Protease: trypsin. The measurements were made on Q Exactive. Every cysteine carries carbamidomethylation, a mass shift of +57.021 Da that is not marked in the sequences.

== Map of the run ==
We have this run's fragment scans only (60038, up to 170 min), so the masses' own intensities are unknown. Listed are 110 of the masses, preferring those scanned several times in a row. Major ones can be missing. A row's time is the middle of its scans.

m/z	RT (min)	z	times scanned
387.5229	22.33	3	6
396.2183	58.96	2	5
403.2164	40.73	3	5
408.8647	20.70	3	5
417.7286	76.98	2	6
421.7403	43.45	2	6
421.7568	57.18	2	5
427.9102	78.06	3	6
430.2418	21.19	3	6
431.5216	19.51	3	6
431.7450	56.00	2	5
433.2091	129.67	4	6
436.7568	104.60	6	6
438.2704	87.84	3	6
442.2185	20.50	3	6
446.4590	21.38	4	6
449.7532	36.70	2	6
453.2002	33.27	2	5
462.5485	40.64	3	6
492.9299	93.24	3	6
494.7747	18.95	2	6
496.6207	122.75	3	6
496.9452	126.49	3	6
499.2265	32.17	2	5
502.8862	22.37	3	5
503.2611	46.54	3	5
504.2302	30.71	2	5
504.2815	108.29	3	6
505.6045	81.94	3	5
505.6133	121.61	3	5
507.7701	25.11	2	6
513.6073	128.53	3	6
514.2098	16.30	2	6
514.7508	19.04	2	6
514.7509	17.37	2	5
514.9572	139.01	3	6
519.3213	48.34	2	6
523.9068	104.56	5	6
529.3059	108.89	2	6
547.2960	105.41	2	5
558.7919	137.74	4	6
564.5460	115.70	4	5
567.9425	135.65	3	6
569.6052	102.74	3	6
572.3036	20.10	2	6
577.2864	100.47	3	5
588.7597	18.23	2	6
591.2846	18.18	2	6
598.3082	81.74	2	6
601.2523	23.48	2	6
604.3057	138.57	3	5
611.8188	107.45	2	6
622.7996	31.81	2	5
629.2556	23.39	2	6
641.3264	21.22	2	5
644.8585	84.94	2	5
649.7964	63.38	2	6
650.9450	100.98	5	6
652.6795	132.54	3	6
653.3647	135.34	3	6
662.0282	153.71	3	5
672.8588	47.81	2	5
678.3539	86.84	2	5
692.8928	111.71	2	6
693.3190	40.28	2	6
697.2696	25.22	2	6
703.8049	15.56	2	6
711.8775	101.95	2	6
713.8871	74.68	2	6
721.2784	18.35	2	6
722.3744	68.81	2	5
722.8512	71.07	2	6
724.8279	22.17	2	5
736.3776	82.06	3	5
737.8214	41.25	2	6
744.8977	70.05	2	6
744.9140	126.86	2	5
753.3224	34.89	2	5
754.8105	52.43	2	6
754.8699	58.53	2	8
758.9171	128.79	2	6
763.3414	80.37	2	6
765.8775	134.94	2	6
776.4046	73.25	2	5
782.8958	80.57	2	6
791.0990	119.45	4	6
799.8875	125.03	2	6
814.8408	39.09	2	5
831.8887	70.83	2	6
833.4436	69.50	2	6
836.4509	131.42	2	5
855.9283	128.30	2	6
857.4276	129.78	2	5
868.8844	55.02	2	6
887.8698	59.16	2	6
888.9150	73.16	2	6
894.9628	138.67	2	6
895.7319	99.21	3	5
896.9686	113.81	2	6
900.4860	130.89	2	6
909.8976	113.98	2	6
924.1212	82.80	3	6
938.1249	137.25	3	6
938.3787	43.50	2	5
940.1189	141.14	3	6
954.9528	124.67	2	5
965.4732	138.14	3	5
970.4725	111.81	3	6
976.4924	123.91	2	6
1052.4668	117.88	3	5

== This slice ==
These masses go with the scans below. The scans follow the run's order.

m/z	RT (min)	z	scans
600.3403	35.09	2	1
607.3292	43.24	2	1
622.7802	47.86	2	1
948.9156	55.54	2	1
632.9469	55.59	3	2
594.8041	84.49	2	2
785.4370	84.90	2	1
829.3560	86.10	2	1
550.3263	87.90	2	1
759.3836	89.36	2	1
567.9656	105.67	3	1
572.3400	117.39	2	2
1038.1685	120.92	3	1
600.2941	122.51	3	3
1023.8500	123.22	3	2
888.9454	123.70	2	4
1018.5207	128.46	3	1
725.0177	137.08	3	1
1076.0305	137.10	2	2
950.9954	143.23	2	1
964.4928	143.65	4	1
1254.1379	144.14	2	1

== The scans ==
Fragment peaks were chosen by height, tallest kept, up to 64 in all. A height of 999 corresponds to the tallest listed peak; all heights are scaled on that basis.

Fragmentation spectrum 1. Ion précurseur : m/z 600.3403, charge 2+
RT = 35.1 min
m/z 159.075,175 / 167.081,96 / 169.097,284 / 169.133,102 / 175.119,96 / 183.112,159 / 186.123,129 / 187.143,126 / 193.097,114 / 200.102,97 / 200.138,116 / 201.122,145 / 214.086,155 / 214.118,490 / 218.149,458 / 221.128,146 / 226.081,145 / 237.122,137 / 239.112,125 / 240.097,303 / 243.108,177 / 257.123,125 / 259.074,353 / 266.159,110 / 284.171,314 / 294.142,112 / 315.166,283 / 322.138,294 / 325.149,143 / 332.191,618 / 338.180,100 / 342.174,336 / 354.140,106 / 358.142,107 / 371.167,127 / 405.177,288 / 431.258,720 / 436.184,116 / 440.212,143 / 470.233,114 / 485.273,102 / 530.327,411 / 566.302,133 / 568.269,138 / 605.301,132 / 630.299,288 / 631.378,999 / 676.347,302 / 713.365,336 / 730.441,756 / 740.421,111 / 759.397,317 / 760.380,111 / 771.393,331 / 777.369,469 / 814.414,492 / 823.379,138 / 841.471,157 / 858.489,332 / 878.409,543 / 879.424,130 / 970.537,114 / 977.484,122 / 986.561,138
Fragment ions:
a2 186.123
y2-H2O 200.138
y2-NH3 201.122
b2 214.118
y2 218.149
int(NQ) 243.108
int(QQ) 257.123
y3-NH3 315.166
b3-NH3 325.149
y3 332.191
b3 342.174
int(NQQ) 371.167
y4 431.258
b4 470.233
y9-NH3^2 485.273
y5 530.327
y6 631.378
y7 730.441
y8-NH3 841.471
y9 986.561
Putative peptide: VNQQVTVVNAK
Match confidence: 99%
Runners-up: none close

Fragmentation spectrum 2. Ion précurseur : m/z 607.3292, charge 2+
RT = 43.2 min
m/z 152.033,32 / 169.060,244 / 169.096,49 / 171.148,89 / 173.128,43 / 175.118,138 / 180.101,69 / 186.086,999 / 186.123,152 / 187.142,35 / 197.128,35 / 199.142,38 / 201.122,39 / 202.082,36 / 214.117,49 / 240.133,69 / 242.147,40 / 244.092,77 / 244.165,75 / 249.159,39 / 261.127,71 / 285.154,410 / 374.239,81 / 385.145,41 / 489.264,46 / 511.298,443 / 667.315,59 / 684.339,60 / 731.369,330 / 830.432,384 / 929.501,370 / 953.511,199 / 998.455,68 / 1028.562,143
Fragment ions:
b2-NH3 169.060
int(VV-CO) 171.148
b2 186.086
int(VN-CO) 186.123
int(VV) 199.142
int(VN) 214.117
int(QD) 244.092
b3 285.154
y3 374.239
y4 489.264
y6 731.369
y7 830.432
y8 929.501
y9 1028.562
Putative peptide: GQVVVNQDNLK
Match confidence: 95%
Runners-up: none close

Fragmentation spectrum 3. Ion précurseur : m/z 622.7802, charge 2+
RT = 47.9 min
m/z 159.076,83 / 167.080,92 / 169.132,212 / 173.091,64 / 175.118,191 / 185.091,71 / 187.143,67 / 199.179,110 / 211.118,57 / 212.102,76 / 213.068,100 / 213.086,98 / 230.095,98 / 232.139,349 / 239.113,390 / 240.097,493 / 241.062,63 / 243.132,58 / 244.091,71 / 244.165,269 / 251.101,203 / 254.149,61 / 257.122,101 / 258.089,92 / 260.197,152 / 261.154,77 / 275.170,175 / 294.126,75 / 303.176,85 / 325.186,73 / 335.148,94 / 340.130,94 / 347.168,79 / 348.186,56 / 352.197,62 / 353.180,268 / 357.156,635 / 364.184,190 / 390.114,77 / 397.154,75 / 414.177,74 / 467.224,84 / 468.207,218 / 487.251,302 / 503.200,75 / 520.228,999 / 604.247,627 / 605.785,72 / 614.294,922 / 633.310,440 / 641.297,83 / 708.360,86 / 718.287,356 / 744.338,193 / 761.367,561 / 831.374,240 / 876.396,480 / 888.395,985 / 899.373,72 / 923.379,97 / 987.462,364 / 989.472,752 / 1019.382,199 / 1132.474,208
Fragment ions:
y1 175.118
a2 230.095
y2 232.139
int(PVG) 254.149
b2 258.089
int(LNP) 325.186
y3 347.168
b3 357.156
b4 414.177
y5 604.247
y6 718.287
y7 831.374
y8 888.395
y9 987.462
Putative peptide: CPVGLNPCDGR
Match confidence: 99%
Runners-up: none close

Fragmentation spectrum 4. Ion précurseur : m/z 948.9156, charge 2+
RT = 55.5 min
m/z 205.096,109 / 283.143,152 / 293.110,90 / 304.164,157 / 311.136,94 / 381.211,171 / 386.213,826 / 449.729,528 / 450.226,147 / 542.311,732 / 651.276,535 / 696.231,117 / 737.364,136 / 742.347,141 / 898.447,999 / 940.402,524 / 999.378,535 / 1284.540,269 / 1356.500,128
Fragment ions:
b2 205.096
int(YE) 293.110
b3 304.164
y4 386.213
y9^2 449.729
y5 542.311
y13^2 651.276
y7-NH3 737.364
y9 898.447
precursor-NH3^2 940.402
b9 999.378
y13-NH3 1284.540
Putative peptide: FGVYEGCADGSPDRPGGR
Match confidence: 90%
Runners-up: none close

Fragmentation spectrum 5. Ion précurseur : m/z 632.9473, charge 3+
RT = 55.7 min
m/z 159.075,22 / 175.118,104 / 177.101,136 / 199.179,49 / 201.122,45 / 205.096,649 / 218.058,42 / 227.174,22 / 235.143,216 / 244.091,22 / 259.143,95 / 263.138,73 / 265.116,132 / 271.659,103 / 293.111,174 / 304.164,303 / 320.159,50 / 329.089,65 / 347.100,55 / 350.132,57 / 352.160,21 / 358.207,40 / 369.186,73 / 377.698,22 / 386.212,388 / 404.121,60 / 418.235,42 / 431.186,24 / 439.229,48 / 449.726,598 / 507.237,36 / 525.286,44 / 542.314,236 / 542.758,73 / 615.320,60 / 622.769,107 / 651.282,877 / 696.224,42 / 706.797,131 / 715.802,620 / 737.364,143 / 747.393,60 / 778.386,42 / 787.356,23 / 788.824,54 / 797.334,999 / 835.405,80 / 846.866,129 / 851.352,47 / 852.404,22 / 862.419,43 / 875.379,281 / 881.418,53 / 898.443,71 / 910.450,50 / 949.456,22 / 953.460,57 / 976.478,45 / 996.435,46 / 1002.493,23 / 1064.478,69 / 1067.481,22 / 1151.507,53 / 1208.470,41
The same neutral mass as scan 4, in a different charge state and at about the same time. Recurring here: that scan's b2, b3, y4, y5, y9, y9^2 and y13^2.
Fragment ions:
y1 175.118
a2 177.101
b2 205.096
int(GC) 218.058
int(VY-CO) 235.143
int(ADG) 244.091
int(VY) 263.138
int(YE-CO) 265.116
y5^2 271.659
int(YE) 293.111
b3 304.164
int(GVY) 320.159
int(EGC-H2O) 329.089
int(EGC) 347.100
int(YEG) 350.132
y4-NH3 369.186
y7^2 377.698
y4 386.212
int(GCAD) 404.121
y9^2 449.726
y10^2 507.237
y5-NH3 525.286
y5 542.314
y11^2 542.758
y12^2 622.769
y13^2 651.282
y14-H2O^2 706.797
y14^2 715.802
y7-NH3 737.364
y15-NH3^2 788.824
y15^2 797.334
y16^2 846.866
y17^2 875.379
y9-NH3 881.418
y9 898.443
y10-NH3 996.435
y11-NH3 1067.481
Putative peptide: FGVYEGCADGSPDRPGGR
Match confidence: 99%
Runners-up: none close

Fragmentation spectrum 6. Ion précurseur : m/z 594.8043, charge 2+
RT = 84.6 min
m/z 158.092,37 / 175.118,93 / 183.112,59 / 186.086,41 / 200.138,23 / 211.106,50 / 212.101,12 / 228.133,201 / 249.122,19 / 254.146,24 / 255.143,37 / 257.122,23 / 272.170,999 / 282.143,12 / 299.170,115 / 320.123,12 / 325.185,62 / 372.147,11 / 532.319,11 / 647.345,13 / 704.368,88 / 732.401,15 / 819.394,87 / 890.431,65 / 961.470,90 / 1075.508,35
Fragment ions:
y1-NH3 158.092
y1 175.118
int(NA) 186.086
a2 200.138
b2-NH3 211.106
b2 228.133
y2-NH3 255.143
int(NAA) 257.122
y2 272.170
b3-NH3 282.143
b3 299.170
int(DGF) 320.123
int(NAAD) 372.147
y5 647.345
y6 704.368
y7 819.394
y8 890.431
y9 961.470
y10 1075.508
Putative peptide: INAADGFLDPR
Match confidence: 99%
Runners-up: none close

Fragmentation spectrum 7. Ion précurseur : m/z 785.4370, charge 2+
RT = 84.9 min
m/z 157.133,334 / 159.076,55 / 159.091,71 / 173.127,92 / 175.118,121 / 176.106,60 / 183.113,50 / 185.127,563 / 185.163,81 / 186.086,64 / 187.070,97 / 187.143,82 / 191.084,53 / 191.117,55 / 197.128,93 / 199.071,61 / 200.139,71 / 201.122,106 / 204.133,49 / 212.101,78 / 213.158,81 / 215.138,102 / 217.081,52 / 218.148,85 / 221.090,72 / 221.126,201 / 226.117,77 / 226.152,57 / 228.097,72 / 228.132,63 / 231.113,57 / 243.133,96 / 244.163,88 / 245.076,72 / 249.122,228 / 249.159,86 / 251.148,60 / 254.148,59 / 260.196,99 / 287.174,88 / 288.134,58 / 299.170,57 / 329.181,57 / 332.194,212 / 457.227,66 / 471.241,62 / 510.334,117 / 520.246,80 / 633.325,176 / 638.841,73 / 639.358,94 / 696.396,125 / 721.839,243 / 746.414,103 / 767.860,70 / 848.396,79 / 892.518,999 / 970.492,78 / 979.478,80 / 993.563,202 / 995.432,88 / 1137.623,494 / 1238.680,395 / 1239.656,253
Fragment ions:
a2 157.133
int(TG) 159.076
b2 185.127
int(GE) 187.070
int(PV) 197.128
int(FT-CO) 221.126
int(FT-H2O) 231.113
int(FT) 249.122
int(HI) 251.148
int(PVG) 254.148
y2 260.196
b3 332.194
y4 510.334
int(PVGEH) 520.246
y6 696.396
y8 892.518
y9 993.563
y11 1137.623
y12 1238.680
Putative peptide: IAFTGSTPVGEHILK
Match confidence: 99%
Runners-up: none close

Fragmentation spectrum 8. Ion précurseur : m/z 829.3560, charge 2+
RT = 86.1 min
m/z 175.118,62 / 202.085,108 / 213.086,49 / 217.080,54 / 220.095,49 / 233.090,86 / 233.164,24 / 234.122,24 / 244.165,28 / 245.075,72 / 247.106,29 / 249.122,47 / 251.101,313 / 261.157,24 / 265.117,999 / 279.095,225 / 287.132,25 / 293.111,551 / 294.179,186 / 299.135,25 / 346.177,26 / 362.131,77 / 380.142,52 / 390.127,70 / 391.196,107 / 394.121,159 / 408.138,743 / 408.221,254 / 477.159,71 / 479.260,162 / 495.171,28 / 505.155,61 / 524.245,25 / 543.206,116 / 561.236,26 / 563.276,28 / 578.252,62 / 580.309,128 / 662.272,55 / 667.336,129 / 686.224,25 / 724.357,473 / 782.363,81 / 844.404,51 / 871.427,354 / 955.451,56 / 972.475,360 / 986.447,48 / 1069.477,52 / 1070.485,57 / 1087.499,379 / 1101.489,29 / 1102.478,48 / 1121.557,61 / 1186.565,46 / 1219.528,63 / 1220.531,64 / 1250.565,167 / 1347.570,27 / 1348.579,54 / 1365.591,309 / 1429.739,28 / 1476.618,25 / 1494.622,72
Fragment ions:
int(DT) 217.080
int(ED) 245.075
int(TF) 249.122
int(DY-CO) 251.101
a2 265.117
int(DY) 279.095
int(TAN) 287.132
b2 293.111
y2 294.179
a3 380.142
b3-H2O 390.127
y3-NH3 391.196
int(DYD) 394.121
b3 408.138
y3 408.221
y4 479.260
int(DYDT) 495.171
y5-NH3 563.276
y5 580.309
y6 667.336
b5 686.224
y7 724.357
y8 871.427
y9-NH3 955.451
y9 972.475
y10 1087.499
y11 1250.565
y12-H2O 1347.570
y12 1365.591
y13-H2O 1476.618
y13 1494.622
Putative peptide: YEDYDTFGSTANFK
Match confidence: 99%
Runners-up: none close

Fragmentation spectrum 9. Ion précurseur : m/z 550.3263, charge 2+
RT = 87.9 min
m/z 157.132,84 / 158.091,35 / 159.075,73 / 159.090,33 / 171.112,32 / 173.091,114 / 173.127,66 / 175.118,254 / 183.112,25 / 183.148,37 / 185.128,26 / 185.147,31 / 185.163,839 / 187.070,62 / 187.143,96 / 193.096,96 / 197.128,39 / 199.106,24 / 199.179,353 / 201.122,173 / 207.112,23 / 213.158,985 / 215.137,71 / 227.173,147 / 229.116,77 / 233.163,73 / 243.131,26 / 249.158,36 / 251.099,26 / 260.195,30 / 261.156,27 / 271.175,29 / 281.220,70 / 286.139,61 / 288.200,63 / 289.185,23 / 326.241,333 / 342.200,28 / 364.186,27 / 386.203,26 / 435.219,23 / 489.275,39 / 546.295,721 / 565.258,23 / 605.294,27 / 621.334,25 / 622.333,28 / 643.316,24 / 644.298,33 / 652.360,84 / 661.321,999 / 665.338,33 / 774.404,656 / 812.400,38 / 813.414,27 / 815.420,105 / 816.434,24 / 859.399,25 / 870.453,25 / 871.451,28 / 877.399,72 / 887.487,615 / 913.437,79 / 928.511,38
Fragment ions:
y1-NH3 158.091
int(SL-CO) 173.127
y1 175.118
int(SL-H2O) 183.112
a2 185.163
int(LL-CO) 199.179
int(SL) 201.122
b2 213.158
int(LL) 227.173
int(ID) 229.116
y2-NH3 271.175
int(IDG) 286.139
y2 288.200
b3 326.241
int(LID) 342.200
y5 489.275
y6 546.295
y7-H2O 643.316
y7-NH3 644.298
y7 661.321
y8 774.404
y9-NH3 870.453
y9 887.487
Putative peptide: VLLIDGGGSLR
Match confidence: 98%
Runners-up: none close

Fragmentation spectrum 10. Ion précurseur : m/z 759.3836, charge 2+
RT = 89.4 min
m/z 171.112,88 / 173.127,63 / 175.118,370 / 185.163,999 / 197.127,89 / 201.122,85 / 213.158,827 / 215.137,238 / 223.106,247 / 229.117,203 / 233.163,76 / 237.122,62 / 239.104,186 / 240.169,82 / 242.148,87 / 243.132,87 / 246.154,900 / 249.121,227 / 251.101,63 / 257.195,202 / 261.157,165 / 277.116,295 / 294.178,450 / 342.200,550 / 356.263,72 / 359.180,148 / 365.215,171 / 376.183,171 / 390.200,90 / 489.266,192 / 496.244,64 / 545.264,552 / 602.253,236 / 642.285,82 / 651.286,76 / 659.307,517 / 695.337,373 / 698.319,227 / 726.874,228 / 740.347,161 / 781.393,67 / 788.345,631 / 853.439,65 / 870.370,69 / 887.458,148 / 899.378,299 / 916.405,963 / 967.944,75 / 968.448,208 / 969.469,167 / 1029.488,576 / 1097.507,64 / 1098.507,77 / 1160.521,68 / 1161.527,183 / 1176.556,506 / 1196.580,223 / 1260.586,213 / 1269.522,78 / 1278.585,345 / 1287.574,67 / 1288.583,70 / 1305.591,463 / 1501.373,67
Fragment ions:
y1 175.118
a2 185.163
int(VE-CO) 201.122
b2 213.158
int(VE) 229.117
int(FL-CO) 233.163
int(LQ) 242.148
y2 246.154
int(EF-CO) 249.121
int(FL) 261.157
int(EF) 277.116
b3 342.200
int(VEF) 376.183
int(EFL) 390.200
b4 489.266
y5 545.264
y6-NH3 642.285
y6 659.307
y7 788.345
y8-NH3 899.378
y8 916.405
y9 1029.488
y10 1176.556
y11 1305.591
Putative peptide: LVEFLQENPSDAR
Match confidence: 99%
Runners-up: none close

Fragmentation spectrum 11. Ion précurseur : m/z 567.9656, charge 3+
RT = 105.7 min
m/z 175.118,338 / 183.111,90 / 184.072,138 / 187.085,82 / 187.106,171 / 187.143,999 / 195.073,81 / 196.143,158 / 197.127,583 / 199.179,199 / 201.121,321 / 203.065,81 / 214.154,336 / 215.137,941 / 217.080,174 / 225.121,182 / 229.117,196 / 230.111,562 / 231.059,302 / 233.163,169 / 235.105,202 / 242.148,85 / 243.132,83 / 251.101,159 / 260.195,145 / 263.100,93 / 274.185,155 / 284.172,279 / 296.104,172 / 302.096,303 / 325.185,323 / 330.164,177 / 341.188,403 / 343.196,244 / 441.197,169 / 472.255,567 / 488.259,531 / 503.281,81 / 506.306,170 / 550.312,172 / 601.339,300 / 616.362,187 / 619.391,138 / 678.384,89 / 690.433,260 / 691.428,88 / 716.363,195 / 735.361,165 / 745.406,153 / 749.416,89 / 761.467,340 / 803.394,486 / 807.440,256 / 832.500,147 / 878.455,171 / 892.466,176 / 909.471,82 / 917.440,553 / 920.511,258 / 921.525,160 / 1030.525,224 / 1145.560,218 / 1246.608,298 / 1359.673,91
Fragment ions:
a2 187.143
b2-H2O 197.127
int(DL-CO) 201.121
int(SD) 203.065
int(QL-CO) 214.154
b2 215.137
int(TD) 217.080
int(DL) 229.117
int(TQ) 230.111
int(QL) 242.148
y2 284.172
b3-H2O 325.185
int(LTD) 330.164
y3 341.188
b3 343.196
y4 488.259
y5 601.339
y6 716.363
y13-H2O^2 735.361
y7 803.394
y8 917.440
y9 1030.525
y10 1145.560
y11 1246.608
y12 1359.673
Putative peptide: ITQLTDLNSDIFGHK
Match confidence: 99%
Runners-up: none close

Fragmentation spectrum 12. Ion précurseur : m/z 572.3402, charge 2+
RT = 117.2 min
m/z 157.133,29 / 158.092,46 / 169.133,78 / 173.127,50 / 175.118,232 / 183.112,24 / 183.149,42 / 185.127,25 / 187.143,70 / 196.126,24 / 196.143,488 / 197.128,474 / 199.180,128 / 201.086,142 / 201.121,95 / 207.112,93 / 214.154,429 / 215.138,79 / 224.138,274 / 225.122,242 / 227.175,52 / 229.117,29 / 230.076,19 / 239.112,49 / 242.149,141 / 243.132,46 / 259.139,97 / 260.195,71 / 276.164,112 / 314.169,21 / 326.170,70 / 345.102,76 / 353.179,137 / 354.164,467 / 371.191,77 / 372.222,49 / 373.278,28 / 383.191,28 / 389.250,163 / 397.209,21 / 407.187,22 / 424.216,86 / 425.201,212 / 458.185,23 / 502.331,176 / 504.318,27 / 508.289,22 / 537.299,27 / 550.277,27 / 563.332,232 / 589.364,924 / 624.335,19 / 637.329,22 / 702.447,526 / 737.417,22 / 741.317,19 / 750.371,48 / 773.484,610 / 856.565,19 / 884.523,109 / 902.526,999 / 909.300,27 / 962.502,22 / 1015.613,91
Fragment ions:
int(AL-CO) 157.133
y1-NH3 158.092
int(LS-CO) 173.127
y1 175.118
int(LS-H2O) 183.112
int(AL) 185.127
int(LT-CO) 187.143
int(LT-H2O) 197.128
int(LL-CO) 199.180
int(EA) 201.086
int(LS) 201.121
a2 214.154
int(LT) 215.138
b2-H2O 224.138
b2-NH3 225.122
int(LL) 227.175
b2 242.149
int(LE) 243.132
y2-NH3 259.139
y2 276.164
int(LEA) 314.169
b3-H2O 353.179
b3-NH3 354.164
b3 371.191
y3-NH3 372.222
y3 389.250
b4-H2O 424.216
b4-NH3 425.201
y4 502.331
b5-H2O 537.299
precursor-H2O^2 563.332
y5 589.364
b6-H2O 624.335
y6 702.447
b7-H2O 737.417
y7 773.484
y8-H2O 884.523
y8 902.526
y9 1015.613
Putative peptide: QLEALSLLTR
Match confidence: 99%
Runners-up: none close

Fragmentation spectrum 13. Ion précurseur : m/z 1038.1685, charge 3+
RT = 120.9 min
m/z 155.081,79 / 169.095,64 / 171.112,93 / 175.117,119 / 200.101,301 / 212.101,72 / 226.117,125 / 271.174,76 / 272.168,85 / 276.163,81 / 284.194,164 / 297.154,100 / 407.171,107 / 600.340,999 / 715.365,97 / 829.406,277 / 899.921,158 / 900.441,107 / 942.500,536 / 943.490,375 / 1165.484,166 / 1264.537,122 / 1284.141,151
Fragment ions:
b2 171.112
y1 175.117
int(AQ) 200.101
int(PN) 212.101
int(PQ) 226.117
y2 276.163
b3 284.194
int(PQA) 297.154
y5 600.340
y6 715.365
y7 829.406
y8 942.500
Putative peptide: GLIVN(deam)AQSPQAVLDSDCDDGILNDPNITR at M+1
Match confidence: 55%
Runners-up: GLIVNAQ(deam)SPQAVLDSDCDDGILNDPNITR at M+1 [15%]; GLIVNAQSPQ(deam)AVLDSDCDDGILNDPNITR at M+1 [15%]; GLIVNAQSPQAVLDSDCDDGILNDPNITR at M+2 [5%]
Deamidation and a 13C precursor both add about 1 Da.

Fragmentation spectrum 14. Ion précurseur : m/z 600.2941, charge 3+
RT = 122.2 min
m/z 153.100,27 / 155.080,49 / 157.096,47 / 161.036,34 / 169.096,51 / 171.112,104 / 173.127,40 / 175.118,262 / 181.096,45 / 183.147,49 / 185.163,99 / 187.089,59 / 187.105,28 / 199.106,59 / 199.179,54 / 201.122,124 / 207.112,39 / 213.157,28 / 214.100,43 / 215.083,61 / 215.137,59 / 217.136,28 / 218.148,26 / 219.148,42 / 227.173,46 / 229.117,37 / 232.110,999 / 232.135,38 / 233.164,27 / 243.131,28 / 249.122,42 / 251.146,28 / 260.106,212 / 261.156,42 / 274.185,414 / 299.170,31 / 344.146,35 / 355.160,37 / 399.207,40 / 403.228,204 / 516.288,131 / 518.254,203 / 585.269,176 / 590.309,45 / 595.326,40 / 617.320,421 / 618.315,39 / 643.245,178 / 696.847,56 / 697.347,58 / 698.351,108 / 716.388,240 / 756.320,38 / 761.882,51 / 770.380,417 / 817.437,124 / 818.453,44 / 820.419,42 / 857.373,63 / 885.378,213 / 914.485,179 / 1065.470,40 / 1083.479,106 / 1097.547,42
Fragment ions:
int(PT-CO) 171.112
int(TV-CO) 173.127
y1 175.118
int(PT-H2O) 181.096
int(PT) 199.106
int(TV) 201.122
int(LE-CO) 215.137
int(EV) 229.117
a2 232.110
int(LE) 243.131
b2 260.106
y2 274.185
y3 403.228
y4 518.254
y5 617.320
b5 643.245
y12^2 696.847
y12^2 M+1 697.347
y6 716.388
y13^2 770.380
y7 817.437
a7 857.373
b7 885.378
y8 914.485
b9-H2O 1065.470
b9 1083.479
Putative peptide: CVFVDLEPTVVDEVR, carrying a sodium ion in place of a proton (+21.982 Da) at an undetermined site
Match confidence: 90%
Runners-up: none close

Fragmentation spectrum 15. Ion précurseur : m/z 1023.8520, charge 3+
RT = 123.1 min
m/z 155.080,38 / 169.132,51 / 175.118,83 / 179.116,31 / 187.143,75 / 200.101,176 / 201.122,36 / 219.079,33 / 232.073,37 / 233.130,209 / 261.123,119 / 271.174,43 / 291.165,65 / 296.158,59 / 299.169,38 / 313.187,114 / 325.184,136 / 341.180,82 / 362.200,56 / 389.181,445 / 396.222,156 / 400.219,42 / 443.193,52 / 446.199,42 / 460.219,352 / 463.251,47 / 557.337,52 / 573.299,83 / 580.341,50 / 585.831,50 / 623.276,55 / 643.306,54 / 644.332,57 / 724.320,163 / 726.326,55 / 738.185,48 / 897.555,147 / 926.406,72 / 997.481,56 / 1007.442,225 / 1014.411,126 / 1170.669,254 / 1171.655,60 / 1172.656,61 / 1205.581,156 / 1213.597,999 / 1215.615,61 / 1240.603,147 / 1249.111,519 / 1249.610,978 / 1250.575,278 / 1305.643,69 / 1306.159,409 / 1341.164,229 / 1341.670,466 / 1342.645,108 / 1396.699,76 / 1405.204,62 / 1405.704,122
Fragment ions:
y1 175.118
int(QA) 200.101
int(SI) 201.122
a2 233.130
b2 261.123
y2-NH3 271.174
int(LQA) 313.187
b3-CH4SO 325.184
b3 389.181
b4-CH4SO 396.222
b4-NH3 443.193
int(PSFN) 446.199
b4 460.219
y5 557.337
b5 573.299
b6-CH4SO 580.341
y11^2 585.831
b6 644.332
y8 897.555
y11 1170.669
y23^2 1213.597
y24-NH3^2 1240.603
y24^2 1249.111
y24^2 M+1 1249.610
b25^2 1305.643
b26^2 1341.164
b26^2 M+1 1341.670
y27-NH3^2 1396.699
y27^2 1405.204
y27^2 M+1 1405.704
Putative peptide: M(ox)LQAIAPSFNFSSSSISDGTDALRPATLR
Match confidence: 90%
Runners-up: none close

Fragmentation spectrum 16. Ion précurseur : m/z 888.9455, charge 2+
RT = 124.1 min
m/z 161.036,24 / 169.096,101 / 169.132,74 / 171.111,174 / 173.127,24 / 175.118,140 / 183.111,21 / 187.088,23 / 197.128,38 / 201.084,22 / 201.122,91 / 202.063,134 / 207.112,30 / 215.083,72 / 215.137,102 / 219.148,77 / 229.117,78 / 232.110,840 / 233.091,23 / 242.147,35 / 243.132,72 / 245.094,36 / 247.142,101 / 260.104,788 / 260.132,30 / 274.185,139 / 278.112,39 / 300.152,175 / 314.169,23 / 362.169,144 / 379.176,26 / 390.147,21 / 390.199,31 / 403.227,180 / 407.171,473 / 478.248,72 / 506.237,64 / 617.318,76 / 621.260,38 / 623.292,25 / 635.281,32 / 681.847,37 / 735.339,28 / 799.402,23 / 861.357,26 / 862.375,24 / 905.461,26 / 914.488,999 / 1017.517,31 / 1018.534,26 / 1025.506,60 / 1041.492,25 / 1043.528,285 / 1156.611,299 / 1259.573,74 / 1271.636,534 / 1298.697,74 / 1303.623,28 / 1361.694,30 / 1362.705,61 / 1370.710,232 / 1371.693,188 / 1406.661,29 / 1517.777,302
Relative to scan 14, this peptide measures about 21.98 Da lighter. Recurring here: scan 14's b2, y1, y2, y3, y5 and y8. Moved by the same mass: that scan's b5 to 621.260.
Fragment ions:
int(TV-CO) 173.127
y1 175.118
int(TV-H2O) 183.111
int(TV) 201.122
int(LE-CO) 215.137
int(VF-CO) 219.148
int(DL) 229.117
a2 232.110
int(LE) 243.132
int(VF) 247.142
b2 260.104
y2 274.185
int(VVD) 314.169
int(FVD) 362.169
a3 379.176
y3 403.227
b3 407.171
a4 478.248
b4 506.237
y5 617.318
b5 621.260
y8 914.488
y9 1043.528
y10 1156.611
y11 1271.636
y12 1370.710
y13 1517.777
Putative peptide: CVFVDLEPTVVDEVR
Match confidence: 99%
Runners-up: none close

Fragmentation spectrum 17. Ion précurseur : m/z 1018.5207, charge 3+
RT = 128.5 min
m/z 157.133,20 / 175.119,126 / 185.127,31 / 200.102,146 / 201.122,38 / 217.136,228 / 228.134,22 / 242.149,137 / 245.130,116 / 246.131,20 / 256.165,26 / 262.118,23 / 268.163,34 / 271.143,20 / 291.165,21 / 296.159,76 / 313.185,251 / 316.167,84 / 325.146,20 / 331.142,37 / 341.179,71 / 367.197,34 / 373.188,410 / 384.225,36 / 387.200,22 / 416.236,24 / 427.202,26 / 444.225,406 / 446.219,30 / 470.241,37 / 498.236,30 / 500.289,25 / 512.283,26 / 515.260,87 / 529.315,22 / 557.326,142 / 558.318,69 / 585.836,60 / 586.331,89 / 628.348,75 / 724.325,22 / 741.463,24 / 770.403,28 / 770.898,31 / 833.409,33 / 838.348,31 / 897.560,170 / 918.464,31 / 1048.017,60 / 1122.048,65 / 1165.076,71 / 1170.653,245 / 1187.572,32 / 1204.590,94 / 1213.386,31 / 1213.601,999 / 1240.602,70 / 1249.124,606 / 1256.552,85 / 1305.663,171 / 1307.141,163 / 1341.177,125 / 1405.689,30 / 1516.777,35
Against scan 15, the neutral mass is about 15.99 Da lighter. Shared peaks include that scan's y1, y8, y11, y11^2 and y23^2. Moved by the same mass: that scan's b2 to 245.130, b3 to 373.188, b4 to 444.225, b6 to 628.348.
Fragment ions:
int(AI-CO) 157.133
y1 175.119
int(AI) 185.127
int(QA) 200.102
int(SI) 201.122
a2 217.136
int(LQ) 242.149
b2 245.130
int(AIA) 256.165
int(FN) 262.118
int(LQA) 313.185
b3 373.188
int(QAIA) 384.225
b4-NH3 427.202
b4 444.225
y10^2 557.326
y11^2 585.836
b6 628.348
y8 897.560
y20^2 1048.017
y22^2 1165.076
y11 1170.653
y23-H2O^2 1204.590
y23^2 1213.601
b24-NH3^2 1240.602
b24^2 1249.124
y25^2 1305.663
y26^2 1341.177
Putative peptide: MLQAIAPSFNFSSSSISDGTDALRPATLR
Match confidence: 90%
Runners-up: none close

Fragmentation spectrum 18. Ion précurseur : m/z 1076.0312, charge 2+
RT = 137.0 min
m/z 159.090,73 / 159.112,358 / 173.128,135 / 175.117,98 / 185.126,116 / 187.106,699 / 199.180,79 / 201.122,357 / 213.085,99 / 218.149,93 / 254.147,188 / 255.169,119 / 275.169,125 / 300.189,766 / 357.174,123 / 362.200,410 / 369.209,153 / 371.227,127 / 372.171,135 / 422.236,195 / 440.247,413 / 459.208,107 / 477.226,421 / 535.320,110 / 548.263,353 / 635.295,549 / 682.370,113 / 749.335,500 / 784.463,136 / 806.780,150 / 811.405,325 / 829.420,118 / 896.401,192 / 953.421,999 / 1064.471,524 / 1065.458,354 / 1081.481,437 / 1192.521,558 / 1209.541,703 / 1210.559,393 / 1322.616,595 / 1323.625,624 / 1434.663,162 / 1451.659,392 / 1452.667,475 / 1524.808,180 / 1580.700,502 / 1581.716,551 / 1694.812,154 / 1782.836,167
Fragment ions:
a2 159.112
int(LA) 185.126
b2 187.106
y2-NH3 201.122
y2 218.149
y3 275.169
b3 300.189
y4 362.200
b4 371.227
int(LEE) 372.171
b5-H2O 440.247
y5 477.226
y6 548.263
y7 635.295
b7-H2O 682.370
y8 749.335
b8-H2O 811.405
b8 829.420
y9 896.401
y10 953.421
y11 1081.481
y12-NH3 1192.521
y12 1209.541
y13 1322.616
y13 M+1 1323.625
y14 1451.659
y14 M+1 1452.667
y15 1580.700
y15 M+1 1581.716
Putative peptide: SVLASLEEIQQGFNSADSGAK
Match confidence: 99%
Runners-up: none close

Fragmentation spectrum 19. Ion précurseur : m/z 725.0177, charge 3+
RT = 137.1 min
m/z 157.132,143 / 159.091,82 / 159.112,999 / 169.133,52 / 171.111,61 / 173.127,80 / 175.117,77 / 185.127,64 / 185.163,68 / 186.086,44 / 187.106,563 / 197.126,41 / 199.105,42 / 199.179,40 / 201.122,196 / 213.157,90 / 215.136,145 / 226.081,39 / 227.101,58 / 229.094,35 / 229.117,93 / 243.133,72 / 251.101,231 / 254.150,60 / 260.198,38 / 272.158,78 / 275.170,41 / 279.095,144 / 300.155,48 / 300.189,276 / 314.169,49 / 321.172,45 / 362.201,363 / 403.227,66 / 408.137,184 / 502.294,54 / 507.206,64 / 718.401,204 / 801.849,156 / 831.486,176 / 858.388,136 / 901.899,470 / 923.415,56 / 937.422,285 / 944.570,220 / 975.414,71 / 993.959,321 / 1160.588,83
Fragment ions:
int(LA-CO) 157.132
a2 159.112
int(LA) 185.127
int(VL-CO) 185.163
int(QG) 186.086
b2 187.106
y2-NH3 201.122
int(VL) 213.157
int(LE-CO) 215.136
int(LE) 243.133
int(LAS-H2O) 254.150
int(LAS) 272.158
y3 275.170
b3 300.189
y4 362.201
y15^2 801.849
y16^2 858.388
y17^2 901.899
y18^2 937.422
y10 975.414
y19^2 993.959
Putative peptide: SVLASLEEIQQGFNSADSGAK, carrying a sodium ion in place of a proton (+21.982 Da) at an undetermined site
Match confidence: 40%
Runners-up: none of these [60%]

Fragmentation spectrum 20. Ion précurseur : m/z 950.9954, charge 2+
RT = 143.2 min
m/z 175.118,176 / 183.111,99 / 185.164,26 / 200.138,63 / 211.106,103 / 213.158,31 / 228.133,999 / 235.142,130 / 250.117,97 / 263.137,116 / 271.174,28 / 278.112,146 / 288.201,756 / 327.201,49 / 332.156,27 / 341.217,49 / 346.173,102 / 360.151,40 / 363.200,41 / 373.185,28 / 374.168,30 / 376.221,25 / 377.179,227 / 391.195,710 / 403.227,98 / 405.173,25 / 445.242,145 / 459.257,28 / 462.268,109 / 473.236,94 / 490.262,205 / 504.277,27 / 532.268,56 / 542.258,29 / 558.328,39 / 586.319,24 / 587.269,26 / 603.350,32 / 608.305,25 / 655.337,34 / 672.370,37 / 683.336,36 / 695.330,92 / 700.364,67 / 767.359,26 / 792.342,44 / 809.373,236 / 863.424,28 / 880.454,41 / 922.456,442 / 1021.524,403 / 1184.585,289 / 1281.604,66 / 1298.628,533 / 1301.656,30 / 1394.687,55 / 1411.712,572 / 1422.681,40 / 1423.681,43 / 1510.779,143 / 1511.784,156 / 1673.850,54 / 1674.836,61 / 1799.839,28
Fragment ions:
y1 175.118
int(VL-CO) 185.164
a2 200.138
b2-NH3 211.106
int(VL) 213.158
b2 228.133
int(YV-CO) 235.142
int(NY-CO) 250.117
int(YV) 263.137
y2-NH3 271.174
int(NY) 278.112
y2 288.201
int(VLN) 327.201
a3 363.200
b3-H2O 373.185
b3-NH3 374.168
int(YVL) 376.221
int(NYV) 377.179
b3 391.195
y3 403.227
a4 462.268
b4-NH3 473.236
b4 490.262
y4 532.268
b5-NH3 586.319
b5 603.350
y5 695.330
b6-NH3 700.364
y6-NH3 792.342
y6 809.373
b7-NH3 863.424
b7 880.454
y7 922.456
y8 1021.524
y9 1184.585
y10-NH3 1281.604
y10 1298.628
y11-NH3 1394.687
y11 1411.712
y12 1510.779
y12 M+1 1511.784
y13 1673.850
Putative peptide: LNYVLNYVLNYEDIR
Match confidence: 99%
Runners-up: none close

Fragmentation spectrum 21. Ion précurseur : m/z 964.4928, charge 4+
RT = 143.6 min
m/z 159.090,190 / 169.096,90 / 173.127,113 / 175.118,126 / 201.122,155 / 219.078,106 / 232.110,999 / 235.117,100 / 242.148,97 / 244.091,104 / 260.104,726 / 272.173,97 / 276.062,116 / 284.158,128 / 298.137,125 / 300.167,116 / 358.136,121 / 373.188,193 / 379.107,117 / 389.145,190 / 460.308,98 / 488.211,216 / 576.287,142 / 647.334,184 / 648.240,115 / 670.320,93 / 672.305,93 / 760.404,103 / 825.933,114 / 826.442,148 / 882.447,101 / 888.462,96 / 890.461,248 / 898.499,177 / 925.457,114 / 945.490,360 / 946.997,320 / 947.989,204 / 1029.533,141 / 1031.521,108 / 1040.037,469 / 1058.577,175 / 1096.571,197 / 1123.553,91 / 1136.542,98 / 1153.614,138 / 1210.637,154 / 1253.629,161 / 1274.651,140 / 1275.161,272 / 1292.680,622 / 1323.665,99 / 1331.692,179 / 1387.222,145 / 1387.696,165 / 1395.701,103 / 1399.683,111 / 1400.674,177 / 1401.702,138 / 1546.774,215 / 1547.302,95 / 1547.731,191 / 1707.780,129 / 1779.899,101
Fragment ions:
imm(W) 159.090
int(SL-CO) 173.127
y1 175.118
int(SL) 201.122
a2 232.110
int(PH) 235.117
int(LQ) 242.148
int(GAD) 244.091
b2 260.104
int(LW-CO) 272.173
int(DC) 276.062
int(LW) 300.167
int(NGAD) 358.136
b3 373.188
int(LDC) 389.145
b4 488.211
y5 576.287
y6 647.334
b5 648.240
y7 760.404
y15^2 825.933
y8 888.462
y16^2 890.461
y9 945.490
y17^2 946.997
b27^3 1031.521
y18^2 1040.037
y10 1058.577
y19^2 1096.571
y21^2 1210.637
y23^2 1274.651
y23^2 M+1 1275.161
y12 1292.680
y24^2 1331.692
y25-NH3^2 1387.222
y25^2 1395.701
b27^2 1546.774
y16 1779.899
Putative peptide: CVLDCITSLQNGADLLWIETEKPHIGQIAGMVNR at M+3
Match confidence: 95%
Runners-up: none close

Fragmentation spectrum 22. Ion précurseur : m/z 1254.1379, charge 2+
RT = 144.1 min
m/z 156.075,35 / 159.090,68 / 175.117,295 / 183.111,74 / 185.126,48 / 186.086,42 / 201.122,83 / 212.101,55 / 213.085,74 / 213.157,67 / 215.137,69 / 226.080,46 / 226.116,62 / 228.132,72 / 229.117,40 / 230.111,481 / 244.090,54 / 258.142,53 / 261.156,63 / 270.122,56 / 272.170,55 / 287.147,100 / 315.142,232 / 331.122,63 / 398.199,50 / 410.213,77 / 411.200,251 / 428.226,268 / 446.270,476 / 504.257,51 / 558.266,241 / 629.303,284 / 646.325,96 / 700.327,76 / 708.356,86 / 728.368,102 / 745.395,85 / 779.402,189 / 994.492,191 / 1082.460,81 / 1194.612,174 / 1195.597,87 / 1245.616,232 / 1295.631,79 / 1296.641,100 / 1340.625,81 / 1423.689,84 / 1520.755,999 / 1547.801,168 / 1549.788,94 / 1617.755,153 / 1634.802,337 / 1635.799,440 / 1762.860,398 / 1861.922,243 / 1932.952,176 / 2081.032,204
Fragment ions:
imm(W) 159.090
y1 175.117
int(SL-H2O) 183.111
int(AI) 185.126
int(SL) 201.122
int(NP) 212.101
int(PQ) 226.116
int(VQ) 228.132
int(QT) 230.111
int(LF) 261.156
a2 287.147
b2 315.142
b3-H2O 410.213
b3-NH3 411.200
b3 428.226
y4 446.270
b4-NH3 558.266
b5-NH3 629.303
b5 646.325
y6 708.356
b6-NH3 728.368
b6 745.395
y7 779.402
y9 994.492
y11 1194.612
b10-NH3 1195.597
precursor-NH3^2 1245.616
b11-H2O 1295.631
b11-NH3 1296.641
y13 1423.689
y14 1520.755
y15-NH3 1617.755
y15 1634.802
y15 M+1 1635.799
y16 1762.860
y17 1861.922
y18 1932.952
Putative peptide: QWLFAVQNPQTSLSQAFDSAIR
Match confidence: 99%
Runners-up: none close

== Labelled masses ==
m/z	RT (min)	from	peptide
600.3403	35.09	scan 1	VNQQVTVVNAK
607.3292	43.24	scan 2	GQVVVNQDNLK
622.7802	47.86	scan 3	CPVGLNPCDGR
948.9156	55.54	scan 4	FGVYEGCADGSPDRPGGR
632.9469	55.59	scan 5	FGVYEGCADGSPDRPGGR
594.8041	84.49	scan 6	INAADGFLDPR
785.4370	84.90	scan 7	IAFTGSTPVGEHILK
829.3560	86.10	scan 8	YEDYDTFGSTANFK
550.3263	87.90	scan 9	VLLIDGGGSLR
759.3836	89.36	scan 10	LVEFLQENPSDAR
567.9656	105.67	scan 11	ITQLTDLNSDIFGHK
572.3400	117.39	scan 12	QLEALSLLTR
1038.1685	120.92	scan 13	GLIVN(deam)AQSPQAVLDSDCDDGILNDPNITR at M+1 (uncertain)
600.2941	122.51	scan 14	CVFVDLEPTVVDEVR with a sodium ion in place of a proton (+21.982 Da); the site is not settled
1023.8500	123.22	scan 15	M(ox)LQAIAPSFNFSSSSISDGTDALRPATLR
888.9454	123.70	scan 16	CVFVDLEPTVVDEVR
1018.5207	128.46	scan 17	MLQAIAPSFNFSSSSISDGTDALRPATLR
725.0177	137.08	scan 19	SVLASLEEIQQGFNSADSGAK with a sodium ion in place of a proton (+21.982 Da) (unlocalised) (only a guess)
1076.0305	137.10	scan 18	SVLASLEEIQQGFNSADSGAK
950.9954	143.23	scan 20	LNYVLNYVLNYEDIR
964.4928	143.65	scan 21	CVLDCITSLQNGADLLWIETEKPHIGQIAGMVNR at M+3
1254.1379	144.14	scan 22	QWLFAVQNPQTSLSQAFDSAIR